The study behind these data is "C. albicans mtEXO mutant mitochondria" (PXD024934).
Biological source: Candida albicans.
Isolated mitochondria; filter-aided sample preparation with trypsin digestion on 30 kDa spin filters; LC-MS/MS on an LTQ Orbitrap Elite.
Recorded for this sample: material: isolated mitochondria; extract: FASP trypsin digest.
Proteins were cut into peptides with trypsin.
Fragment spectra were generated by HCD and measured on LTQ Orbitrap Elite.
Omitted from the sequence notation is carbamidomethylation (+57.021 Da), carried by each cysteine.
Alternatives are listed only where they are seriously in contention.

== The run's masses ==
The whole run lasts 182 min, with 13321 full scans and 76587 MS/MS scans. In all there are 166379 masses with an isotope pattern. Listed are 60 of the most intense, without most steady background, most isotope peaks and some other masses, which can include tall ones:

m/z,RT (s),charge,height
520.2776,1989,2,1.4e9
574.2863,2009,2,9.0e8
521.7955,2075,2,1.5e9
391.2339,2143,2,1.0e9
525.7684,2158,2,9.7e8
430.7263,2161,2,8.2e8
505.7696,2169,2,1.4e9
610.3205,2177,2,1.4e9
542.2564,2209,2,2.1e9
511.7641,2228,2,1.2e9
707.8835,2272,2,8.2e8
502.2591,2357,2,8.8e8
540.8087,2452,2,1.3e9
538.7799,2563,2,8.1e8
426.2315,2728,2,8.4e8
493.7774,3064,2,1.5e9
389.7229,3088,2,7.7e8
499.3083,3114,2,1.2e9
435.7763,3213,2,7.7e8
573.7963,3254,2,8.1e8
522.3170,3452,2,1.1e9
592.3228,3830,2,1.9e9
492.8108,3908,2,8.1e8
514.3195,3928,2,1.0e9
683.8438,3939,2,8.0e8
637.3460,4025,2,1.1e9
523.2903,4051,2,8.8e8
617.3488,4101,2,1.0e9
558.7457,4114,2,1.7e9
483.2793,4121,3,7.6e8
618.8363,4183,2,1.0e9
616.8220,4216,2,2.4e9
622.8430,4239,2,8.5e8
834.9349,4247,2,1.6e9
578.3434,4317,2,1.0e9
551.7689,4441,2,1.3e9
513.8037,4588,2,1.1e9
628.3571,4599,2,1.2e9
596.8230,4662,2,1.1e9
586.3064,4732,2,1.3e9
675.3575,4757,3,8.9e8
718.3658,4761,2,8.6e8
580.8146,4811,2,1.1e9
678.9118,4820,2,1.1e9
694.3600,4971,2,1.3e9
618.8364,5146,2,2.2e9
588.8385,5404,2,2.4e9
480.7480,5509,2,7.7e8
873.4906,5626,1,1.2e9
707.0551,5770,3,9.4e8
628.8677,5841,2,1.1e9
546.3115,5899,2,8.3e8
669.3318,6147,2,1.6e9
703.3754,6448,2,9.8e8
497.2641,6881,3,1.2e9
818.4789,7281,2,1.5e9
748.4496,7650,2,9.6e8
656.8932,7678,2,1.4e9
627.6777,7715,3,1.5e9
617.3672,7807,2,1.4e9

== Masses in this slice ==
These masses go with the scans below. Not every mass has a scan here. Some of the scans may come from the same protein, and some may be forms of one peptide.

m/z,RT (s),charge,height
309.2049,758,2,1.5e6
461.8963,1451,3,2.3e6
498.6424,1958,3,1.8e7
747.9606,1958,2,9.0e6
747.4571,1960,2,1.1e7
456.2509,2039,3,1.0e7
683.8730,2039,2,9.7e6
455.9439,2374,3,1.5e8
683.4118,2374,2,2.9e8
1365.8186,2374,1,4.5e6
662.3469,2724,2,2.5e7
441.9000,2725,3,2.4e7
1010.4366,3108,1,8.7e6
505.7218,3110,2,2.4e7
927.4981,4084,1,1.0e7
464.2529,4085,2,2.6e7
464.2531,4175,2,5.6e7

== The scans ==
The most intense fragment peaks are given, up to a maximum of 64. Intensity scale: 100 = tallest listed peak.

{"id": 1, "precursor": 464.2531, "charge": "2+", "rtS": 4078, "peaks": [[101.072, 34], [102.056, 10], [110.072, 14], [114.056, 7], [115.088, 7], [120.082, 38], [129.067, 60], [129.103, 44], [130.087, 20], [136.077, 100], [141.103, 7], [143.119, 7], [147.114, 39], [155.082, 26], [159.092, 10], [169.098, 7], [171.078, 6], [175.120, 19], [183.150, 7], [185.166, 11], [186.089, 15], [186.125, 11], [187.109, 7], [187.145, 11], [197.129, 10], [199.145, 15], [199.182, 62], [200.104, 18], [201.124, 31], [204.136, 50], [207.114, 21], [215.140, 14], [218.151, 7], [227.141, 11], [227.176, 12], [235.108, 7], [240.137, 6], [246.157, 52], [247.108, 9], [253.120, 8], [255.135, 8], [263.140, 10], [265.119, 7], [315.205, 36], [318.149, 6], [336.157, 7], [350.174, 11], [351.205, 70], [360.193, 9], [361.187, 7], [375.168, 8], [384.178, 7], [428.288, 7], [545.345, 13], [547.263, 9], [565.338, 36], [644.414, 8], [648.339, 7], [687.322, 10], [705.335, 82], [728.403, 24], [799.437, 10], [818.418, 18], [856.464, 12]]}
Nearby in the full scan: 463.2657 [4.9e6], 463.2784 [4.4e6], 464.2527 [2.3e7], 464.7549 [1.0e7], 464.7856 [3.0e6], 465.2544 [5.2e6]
Best hit: AGAYTIFGK [99%]
From: ATP synthase subunit K, mitochondrial (CAALFM_C203210WA, A0A1D8PGV8)
Identified fragments: {"101.072": "a2", "120.082": "imm(F)", "129.067": "b2", "129.103": "y1-18", "130.087": "y1-17", "136.077": "imm(Y)", "147.114": "y1", "186.125": "y2-18", "187.109": "y2-17", "187.145": "internal-TI-28", "197.129": "internal-TI-18", "200.104": "b3", "204.136": "y2", "207.114": "internal-AY-28", "215.140": "internal-TI", "235.108": "internal-AY", "247.108": "internal-YT-18", "265.119": "internal-YT", "318.149": "internal-AYT-18", "336.157": "internal-AYT", "351.205": "y3", "565.338": "y5", "728.403": "y6", "799.437": "y7", "856.464": "y8"}

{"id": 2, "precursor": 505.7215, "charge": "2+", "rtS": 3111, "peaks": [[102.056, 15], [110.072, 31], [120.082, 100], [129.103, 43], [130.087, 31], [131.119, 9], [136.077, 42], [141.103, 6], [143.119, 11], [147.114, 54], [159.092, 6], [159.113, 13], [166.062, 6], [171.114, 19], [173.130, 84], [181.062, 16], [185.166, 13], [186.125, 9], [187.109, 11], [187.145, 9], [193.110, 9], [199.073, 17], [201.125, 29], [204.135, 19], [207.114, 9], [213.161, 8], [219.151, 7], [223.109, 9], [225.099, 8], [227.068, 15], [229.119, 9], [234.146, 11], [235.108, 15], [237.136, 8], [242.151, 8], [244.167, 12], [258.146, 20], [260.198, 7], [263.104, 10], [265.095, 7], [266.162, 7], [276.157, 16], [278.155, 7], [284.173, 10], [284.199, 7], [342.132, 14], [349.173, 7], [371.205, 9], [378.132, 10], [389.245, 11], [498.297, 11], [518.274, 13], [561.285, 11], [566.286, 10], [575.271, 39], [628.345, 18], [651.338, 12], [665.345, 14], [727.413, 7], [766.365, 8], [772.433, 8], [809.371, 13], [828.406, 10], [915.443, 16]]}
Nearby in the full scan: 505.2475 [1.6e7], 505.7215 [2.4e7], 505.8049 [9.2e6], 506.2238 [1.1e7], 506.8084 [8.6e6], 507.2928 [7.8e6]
Best hit: EDDFDLEK [99%]
From: ATP synthase subunit K, mitochondrial (CAALFM_C203210WA, A0A1D8PGV8)
Identified fragments: {"102.056": "a1", "120.082": "imm(F)", "129.103": "y1-18", "130.087": "y1-17", "147.114": "y1", "227.068": "b2-18", "258.146": "y2-18", "276.157": "y2", "378.132": "internal-DDF", "389.245": "y3", "651.338": "y5", "766.365": "y6"}

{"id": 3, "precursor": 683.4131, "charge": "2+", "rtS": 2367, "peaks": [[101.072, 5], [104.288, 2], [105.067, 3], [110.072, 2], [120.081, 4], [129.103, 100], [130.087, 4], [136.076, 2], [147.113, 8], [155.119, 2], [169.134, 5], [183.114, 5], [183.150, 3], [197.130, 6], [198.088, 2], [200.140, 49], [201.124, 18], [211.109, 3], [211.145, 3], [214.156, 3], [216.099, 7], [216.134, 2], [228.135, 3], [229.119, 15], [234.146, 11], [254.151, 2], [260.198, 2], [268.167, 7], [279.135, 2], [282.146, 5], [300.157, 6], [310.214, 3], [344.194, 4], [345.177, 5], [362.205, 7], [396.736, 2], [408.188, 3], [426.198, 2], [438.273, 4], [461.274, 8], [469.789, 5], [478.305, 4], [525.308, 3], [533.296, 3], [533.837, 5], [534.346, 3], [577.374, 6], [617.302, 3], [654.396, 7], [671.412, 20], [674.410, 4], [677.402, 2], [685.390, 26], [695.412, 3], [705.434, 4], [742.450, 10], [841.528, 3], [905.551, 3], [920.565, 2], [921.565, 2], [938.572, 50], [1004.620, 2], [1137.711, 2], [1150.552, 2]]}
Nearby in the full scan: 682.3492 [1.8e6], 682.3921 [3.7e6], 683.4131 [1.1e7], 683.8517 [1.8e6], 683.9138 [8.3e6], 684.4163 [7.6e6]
Best hit: EVAKPVAPIVQSK [99%]
From: ATP synthase subunit K, mitochondrial (CAALFM_C203210WA, A0A1D8PGV8)
Identified fragments: {"101.072": "imm(Q)", "129.103": "y1-18", "130.087": "y1-17", "147.113": "y1", "169.134": "internal-PV-28", "183.150": "internal-PI-28", "197.130": "internal-PV", "198.088": "internal-QS-18", "200.140": "internal-AK", "201.124": "a2", "211.109": "b2-18", "211.145": "internal-PI", "216.099": "internal-QS", "216.134": "y2-18", "228.135": "internal-VQ", "229.119": "b2", "234.146": "y2", "268.167": "internal-PVA", "282.146": "b3-18", "300.157": "b3", "310.214": "internal-PIV", "344.194": "y3-18", "345.177": "y3-17", "362.205": "y3", "396.736": "b8^2", "438.273": "internal-PIVQ", "461.274": "y4", "469.789": "y9^2", "478.305": "internal-PVAPI", "525.308": "b5", "533.837": "y10^2", "577.374": "internal-PVAPIV", "671.412": "y6", "674.410": "parent-18^2", "677.402": "b7-18", "695.412": "b7", "742.450": "y7", "905.551": "b9", "920.565": "y9-18", "921.565": "y9-18 iso1", "938.572": "y9", "1004.620": "b10", "1137.711": "y11"}

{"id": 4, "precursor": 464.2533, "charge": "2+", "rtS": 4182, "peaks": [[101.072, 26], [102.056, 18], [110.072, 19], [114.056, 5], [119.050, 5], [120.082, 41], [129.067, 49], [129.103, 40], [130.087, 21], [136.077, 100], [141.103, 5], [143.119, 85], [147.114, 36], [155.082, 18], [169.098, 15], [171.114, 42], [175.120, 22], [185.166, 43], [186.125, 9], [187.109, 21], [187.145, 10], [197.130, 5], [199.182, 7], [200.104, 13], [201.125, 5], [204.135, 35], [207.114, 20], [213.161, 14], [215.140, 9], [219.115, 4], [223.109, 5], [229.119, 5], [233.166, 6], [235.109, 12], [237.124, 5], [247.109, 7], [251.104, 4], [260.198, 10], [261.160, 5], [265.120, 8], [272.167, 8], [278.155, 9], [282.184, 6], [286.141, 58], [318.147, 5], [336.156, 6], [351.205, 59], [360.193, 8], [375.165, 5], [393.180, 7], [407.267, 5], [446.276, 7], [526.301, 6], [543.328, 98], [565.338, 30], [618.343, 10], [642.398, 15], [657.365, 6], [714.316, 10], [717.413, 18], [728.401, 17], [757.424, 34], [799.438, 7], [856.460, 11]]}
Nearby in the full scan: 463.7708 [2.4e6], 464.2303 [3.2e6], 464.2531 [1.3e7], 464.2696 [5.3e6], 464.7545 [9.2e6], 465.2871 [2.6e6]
The same precursor as scan 1, but 2 min later. The peaks in common include that scan's b3, y1, y2, y3, y5, y6, y7 and y8.
Best hit: AGAYTIFGK [99%]
From: ATP synthase subunit K, mitochondrial (CAALFM_C203210WA, A0A1D8PGV8)
Identified fragments: {"101.072": "a2", "120.082": "imm(F)", "129.067": "b2", "129.103": "y1-18", "130.087": "y1-17", "136.077": "imm(Y)", "147.114": "y1", "186.125": "y2-18", "187.109": "y2-17", "200.104": "b3", "204.135": "y2", "318.147": "internal-AYT-18", "336.156": "internal-AYT", "351.205": "y3", "393.180": "internal-GAYT", "565.338": "y5", "728.401": "y6", "799.438": "y7", "856.460": "y8"}
Apparently also in the isolation window: GIDVPALSR, 2+, precursor 464.27. Ions: b2 171.114, y1 175.120, b3 286.141, y4 446.276, y5 543.328, y6 642.398, y7 757.424

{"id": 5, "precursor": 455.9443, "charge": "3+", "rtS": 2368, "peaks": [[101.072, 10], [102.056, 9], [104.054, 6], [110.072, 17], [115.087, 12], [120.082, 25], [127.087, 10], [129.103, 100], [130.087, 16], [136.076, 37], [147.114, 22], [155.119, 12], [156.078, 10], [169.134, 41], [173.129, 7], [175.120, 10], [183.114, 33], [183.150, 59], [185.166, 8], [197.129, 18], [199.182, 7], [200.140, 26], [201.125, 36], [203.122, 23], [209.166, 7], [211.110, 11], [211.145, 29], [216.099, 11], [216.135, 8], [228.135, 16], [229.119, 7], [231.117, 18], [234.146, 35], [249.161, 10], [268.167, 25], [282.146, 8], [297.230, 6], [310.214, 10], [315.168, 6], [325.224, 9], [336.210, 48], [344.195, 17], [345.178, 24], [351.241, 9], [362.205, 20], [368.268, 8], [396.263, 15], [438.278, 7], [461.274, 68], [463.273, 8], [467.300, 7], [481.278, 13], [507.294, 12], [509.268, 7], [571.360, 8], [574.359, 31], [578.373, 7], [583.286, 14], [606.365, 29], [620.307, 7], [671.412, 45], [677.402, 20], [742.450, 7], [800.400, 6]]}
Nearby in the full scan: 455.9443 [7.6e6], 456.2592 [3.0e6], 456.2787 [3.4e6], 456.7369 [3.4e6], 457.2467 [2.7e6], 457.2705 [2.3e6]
Same neutral mass as scan 3, at another charge and at about the same time. Recurring here: that scan's b2, y1, y2, y3, y4, y6 and y7.
Best hit: EVAKPVAPIVQSK [99%]
From: ATP synthase subunit K, mitochondrial (CAALFM_C203210WA, A0A1D8PGV8)
Identified fragments: {"101.072": "imm(Q)", "102.056": "a1", "129.103": "y1-18", "130.087": "y1-17", "147.114": "y1", "201.125": "a2", "211.110": "b2-18", "216.135": "y2-18", "229.119": "b2", "234.146": "y2", "268.167": "internal-PVA", "282.146": "b3-18", "310.214": "internal-PIV", "315.168": "internal-VQS", "325.224": "internal-KPV", "336.210": "y6^2", "344.195": "y3-18", "345.178": "y3-17", "362.205": "y3", "396.263": "internal-VAKP", "461.274": "y4", "507.294": "b5-18", "574.359": "y5", "606.365": "b6-18", "671.412": "y6", "677.402": "b7-18", "742.450": "y7"}

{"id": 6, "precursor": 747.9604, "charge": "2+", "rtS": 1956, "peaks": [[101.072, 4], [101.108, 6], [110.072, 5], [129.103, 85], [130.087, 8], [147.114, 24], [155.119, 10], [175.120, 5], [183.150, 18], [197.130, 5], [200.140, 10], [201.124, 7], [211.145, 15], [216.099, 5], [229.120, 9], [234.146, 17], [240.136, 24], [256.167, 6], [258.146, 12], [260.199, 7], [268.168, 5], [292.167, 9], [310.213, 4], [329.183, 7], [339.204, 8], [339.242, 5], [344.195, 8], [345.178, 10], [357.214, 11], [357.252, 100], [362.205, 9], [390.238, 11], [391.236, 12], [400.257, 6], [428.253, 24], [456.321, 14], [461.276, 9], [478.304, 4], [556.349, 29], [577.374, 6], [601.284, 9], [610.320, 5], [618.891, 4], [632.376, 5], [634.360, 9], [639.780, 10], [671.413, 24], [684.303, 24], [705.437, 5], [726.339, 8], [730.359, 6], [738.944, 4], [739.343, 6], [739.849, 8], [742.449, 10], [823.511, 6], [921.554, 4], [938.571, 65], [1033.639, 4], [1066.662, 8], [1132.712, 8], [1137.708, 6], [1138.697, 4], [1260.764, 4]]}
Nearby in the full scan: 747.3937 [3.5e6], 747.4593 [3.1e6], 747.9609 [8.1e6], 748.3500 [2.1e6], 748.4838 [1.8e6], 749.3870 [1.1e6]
Best hit: KEVAKPVAPIVQSK at M+1 [99%]
From: ATP synthase subunit K, mitochondrial (CAALFM_C203210WA, A0A1D8PGV8)
Identified fragments: {"101.072": "imm(Q)", "101.108": "a1", "129.103": "y1-18", "130.087": "y1-17", "147.114": "y1", "183.150": "internal-PI-28", "197.130": "internal-PV", "200.140": "internal-AK", "201.124": "internal-EV-28", "211.145": "internal-PI", "216.099": "internal-QS", "229.120": "internal-EV", "234.146": "y2", "240.136": "b2-18", "258.146": "b2", "268.168": "internal-PVA", "310.213": "internal-PIV", "339.204": "b3-18", "344.195": "y3-18", "345.178": "y3-17", "357.214": "b3", "362.205": "y3", "400.257": "a4", "428.253": "b4", "461.276": "y4", "478.304": "internal-PVAPI", "556.349": "b5", "577.374": "internal-PVAPIV", "618.891": "y12^2", "671.413": "y6", "738.944": "parent-17^2", "742.449": "y7", "823.511": "b8", "921.554": "y9-17", "938.571": "y9", "1033.639": "b10", "1066.662": "y10", "1132.712": "b11", "1137.708": "y11", "1260.764": "b12"}

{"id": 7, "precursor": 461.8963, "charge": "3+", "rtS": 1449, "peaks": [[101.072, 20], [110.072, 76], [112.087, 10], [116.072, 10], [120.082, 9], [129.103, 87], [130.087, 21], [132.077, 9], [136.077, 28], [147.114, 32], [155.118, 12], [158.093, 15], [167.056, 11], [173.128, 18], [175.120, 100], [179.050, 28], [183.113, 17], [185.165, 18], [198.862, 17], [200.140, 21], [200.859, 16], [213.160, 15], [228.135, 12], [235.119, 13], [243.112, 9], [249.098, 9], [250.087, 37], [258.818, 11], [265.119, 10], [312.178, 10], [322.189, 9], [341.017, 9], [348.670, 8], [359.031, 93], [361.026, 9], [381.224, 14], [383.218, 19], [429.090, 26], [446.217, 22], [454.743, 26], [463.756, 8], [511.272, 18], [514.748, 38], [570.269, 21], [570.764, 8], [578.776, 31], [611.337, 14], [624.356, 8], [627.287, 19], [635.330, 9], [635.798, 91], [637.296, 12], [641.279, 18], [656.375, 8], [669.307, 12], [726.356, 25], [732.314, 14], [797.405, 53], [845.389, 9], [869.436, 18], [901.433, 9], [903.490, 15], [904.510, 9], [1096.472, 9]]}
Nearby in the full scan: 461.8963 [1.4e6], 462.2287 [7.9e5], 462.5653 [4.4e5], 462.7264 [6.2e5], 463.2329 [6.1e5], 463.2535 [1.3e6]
Best hit: unknown

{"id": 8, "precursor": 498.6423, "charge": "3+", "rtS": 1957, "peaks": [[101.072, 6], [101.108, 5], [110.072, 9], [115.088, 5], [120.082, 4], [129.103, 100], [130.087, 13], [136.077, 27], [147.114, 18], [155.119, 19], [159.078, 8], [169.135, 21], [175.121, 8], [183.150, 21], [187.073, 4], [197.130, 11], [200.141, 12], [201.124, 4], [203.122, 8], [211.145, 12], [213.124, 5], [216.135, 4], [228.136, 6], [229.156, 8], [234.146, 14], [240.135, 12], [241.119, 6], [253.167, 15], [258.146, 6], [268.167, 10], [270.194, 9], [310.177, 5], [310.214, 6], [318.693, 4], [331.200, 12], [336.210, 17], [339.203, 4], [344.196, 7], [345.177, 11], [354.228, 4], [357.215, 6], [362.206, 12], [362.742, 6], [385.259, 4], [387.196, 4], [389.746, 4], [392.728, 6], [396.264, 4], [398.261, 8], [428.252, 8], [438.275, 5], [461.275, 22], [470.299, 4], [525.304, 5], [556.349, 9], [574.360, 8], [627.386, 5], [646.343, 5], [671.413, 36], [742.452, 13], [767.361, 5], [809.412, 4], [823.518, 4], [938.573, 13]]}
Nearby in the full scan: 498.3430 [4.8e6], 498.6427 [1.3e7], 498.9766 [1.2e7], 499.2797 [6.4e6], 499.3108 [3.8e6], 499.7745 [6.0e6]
Relative to scan 3, this peptide measures about 128.09 Da heavier. Shared peaks include scan 3's y1, y2, y3, y4, y6, y7 and y9. Shifted by that mass: that scan's b2 to 357.215 (b3 here), b3 to 428.252 (b4 here).
Best hit: KEVAKPVAPIVQSK [99%]
From: ATP synthase subunit K, mitochondrial (CAALFM_C203210WA, A0A1D8PGV8)
Identified fragments: {"101.072": "imm(Q)", "101.108": "a1", "129.103": "y1-18", "130.087": "y1-17", "147.114": "y1", "216.135": "y2-18", "234.146": "y2", "240.135": "b2-18", "241.119": "b2-17", "258.146": "b2", "268.167": "internal-PVA", "310.214": "internal-PIV", "318.693": "b6-17^2", "336.210": "y6^2", "339.203": "b3-18", "344.196": "y3-18", "345.177": "y3-17", "357.215": "b3", "362.206": "y3", "396.264": "internal-VAKP", "428.252": "b4", "438.275": "internal-PIVQ", "461.275": "y4", "525.304": "internal-PIVQS", "556.349": "b5", "574.360": "y5", "671.413": "y6", "742.452": "y7", "938.573": "y9"}

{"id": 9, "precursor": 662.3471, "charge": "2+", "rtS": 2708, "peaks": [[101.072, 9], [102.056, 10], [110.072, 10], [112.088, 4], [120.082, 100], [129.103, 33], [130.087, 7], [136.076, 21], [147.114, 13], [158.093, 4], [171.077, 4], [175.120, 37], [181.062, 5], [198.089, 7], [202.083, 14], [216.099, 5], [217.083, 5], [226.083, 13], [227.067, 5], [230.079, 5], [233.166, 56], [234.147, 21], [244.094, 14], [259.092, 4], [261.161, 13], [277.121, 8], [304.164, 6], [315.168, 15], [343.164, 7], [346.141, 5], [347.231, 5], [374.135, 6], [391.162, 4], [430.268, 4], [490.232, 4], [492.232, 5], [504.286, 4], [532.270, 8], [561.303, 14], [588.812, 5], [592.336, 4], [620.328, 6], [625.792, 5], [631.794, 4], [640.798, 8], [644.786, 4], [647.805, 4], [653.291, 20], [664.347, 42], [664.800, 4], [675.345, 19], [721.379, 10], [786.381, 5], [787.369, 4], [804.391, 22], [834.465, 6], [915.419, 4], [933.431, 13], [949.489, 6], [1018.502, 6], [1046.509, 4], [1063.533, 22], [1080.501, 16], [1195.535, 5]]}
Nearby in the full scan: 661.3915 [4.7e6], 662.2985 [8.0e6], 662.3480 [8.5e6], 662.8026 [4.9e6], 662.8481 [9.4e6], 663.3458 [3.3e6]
Best hit: FINDLTKEESK [99%]
From: ATP synthase subunit K, mitochondrial (CAALFM_C203210WA, A0A1D8PGV8)
Identified fragments: {"102.056": "imm(E)", "120.082": "imm(F)", "129.103": "y1-18", "130.087": "y1-17", "147.114": "y1", "233.166": "a2", "234.147": "y2", "261.161": "b2", "343.164": "internal-IND", "490.232": "b4", "492.232": "y4", "532.270": "y9^2", "588.812": "y10^2", "620.328": "y5", "721.379": "y6", "834.465": "y7", "949.489": "y8", "1046.509": "y9-17", "1063.533": "y9"}

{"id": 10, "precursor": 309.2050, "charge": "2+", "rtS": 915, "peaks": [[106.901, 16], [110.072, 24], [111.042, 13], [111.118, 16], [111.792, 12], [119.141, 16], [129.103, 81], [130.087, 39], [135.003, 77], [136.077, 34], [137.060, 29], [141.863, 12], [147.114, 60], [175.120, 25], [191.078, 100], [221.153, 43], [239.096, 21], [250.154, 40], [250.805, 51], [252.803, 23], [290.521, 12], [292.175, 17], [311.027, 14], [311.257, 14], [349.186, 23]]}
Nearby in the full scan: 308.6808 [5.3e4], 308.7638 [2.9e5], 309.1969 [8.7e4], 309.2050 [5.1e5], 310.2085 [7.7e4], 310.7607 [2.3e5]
Best hit: not identified

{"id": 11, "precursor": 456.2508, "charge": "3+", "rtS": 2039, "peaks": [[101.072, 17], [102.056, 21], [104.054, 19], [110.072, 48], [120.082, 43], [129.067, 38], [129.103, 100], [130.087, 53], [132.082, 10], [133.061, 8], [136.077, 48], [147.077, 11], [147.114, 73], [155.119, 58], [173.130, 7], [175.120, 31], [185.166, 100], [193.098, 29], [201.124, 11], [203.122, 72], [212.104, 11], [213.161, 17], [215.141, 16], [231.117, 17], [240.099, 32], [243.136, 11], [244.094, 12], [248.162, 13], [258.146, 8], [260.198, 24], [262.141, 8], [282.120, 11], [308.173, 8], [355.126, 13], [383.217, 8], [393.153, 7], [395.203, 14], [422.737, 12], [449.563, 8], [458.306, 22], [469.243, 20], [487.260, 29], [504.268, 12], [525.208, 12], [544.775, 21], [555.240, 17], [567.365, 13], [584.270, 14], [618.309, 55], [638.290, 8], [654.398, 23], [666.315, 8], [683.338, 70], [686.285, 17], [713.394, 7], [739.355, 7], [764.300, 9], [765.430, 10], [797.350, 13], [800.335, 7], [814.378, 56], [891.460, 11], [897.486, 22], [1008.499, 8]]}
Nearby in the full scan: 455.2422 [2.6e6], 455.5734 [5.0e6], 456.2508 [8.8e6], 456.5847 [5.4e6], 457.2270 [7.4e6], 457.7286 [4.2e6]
Best hit: VIEQDQSGHIIK [99%]
From: Bbc1p (BBC1, A0A1D8PE54)
Identified fragments: {"101.072": "imm(Q)", "102.056": "imm(E)", "110.072": "imm(H)", "129.103": "y1-18", "130.087": "y1-17", "147.114": "y1", "185.166": "a2", "213.161": "b2", "260.198": "y2", "282.120": "internal-SGH", "308.173": "internal-GHI", "383.217": "y7-17^2", "504.268": "y9-18^2", "567.365": "y5", "654.398": "y6", "765.430": "y7-17", "897.486": "y8"}

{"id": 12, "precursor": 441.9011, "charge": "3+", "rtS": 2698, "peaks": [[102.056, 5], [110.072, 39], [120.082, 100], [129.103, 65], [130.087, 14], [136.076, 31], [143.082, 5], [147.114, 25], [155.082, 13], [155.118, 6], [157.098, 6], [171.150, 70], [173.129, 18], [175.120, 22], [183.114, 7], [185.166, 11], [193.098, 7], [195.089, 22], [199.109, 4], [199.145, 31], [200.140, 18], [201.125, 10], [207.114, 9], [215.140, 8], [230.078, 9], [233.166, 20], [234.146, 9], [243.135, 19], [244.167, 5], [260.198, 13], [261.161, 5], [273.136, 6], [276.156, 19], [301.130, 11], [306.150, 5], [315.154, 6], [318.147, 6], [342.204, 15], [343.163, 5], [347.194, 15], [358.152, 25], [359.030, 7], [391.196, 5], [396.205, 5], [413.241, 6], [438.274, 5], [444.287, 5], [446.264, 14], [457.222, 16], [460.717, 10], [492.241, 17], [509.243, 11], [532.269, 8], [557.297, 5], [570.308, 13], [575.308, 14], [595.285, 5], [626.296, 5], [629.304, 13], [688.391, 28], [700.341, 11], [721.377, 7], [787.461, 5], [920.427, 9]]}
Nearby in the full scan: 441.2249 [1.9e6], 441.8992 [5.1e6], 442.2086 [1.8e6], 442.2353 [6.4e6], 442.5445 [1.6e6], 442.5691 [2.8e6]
The same neutral mass as scan 9, in a different charge state and at about the same time. The peaks in common include that scan's b2, y1, y2, y6 and y9^2.
Best hit: FINDLTKEESK [90%]
From: ATP synthase subunit K, mitochondrial (CAALFM_C203210WA, A0A1D8PGV8)
Identified fragments: {"102.056": "imm(E)", "120.082": "imm(F)", "129.103": "y1-18", "130.087": "y1-17", "147.114": "y1", "233.166": "a2", "234.146": "y2", "261.161": "b2", "532.269": "y9^2", "721.377": "y6"}

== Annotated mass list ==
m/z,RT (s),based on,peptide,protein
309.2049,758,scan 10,no label,-
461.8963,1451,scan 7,no label,-
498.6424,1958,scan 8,KEVAKPVAPIVQSK,"ATP synthase subunit K, mitochondrial (A0A1D8PGV8)"
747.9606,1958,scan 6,KEVAKPVAPIVQSK at M+1,"ATP synthase subunit K, mitochondrial (A0A1D8PGV8)"
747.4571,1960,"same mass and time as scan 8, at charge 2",KEVAKPVAPIVQSK,"ATP synthase subunit K, mitochondrial (A0A1D8PGV8)"
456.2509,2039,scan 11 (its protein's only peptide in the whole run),VIEQDQSGHIIK,BBC1 (rests on one peptide)
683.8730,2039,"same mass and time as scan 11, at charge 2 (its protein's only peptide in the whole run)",VIEQDQSGHIIK,BBC1 (rests on one peptide)
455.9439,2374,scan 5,EVAKPVAPIVQSK,"ATP synthase subunit K, mitochondrial (A0A1D8PGV8)"
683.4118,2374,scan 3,EVAKPVAPIVQSK,"ATP synthase subunit K, mitochondrial (A0A1D8PGV8)"
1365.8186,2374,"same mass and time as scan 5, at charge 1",EVAKPVAPIVQSK,"ATP synthase subunit K, mitochondrial (A0A1D8PGV8)"
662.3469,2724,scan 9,FINDLTKEESK,"ATP synthase subunit K, mitochondrial (A0A1D8PGV8)"
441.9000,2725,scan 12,FINDLTKEESK,"ATP synthase subunit K, mitochondrial (A0A1D8PGV8)"
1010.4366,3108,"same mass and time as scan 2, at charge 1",EDDFDLEK,"ATP synthase subunit K, mitochondrial (A0A1D8PGV8)"
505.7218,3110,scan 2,EDDFDLEK,"ATP synthase subunit K, mitochondrial (A0A1D8PGV8)"
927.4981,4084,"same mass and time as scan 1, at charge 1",AGAYTIFGK,"ATP synthase subunit K, mitochondrial (A0A1D8PGV8)"
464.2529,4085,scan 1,AGAYTIFGK,"ATP synthase subunit K, mitochondrial (A0A1D8PGV8)"
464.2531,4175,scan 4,AGAYTIFGK,"ATP synthase subunit K, mitochondrial (A0A1D8PGV8)"

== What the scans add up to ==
- Scans 1, 2, 3, 4, 5, 6, 8, 9 and 12: 5 peptides of ATP synthase subunit K, mitochondrial (CAALFM_C203210WA, A0A1D8PGV8). These scans cover residues 2-10 and 42-74 of its 74 residues.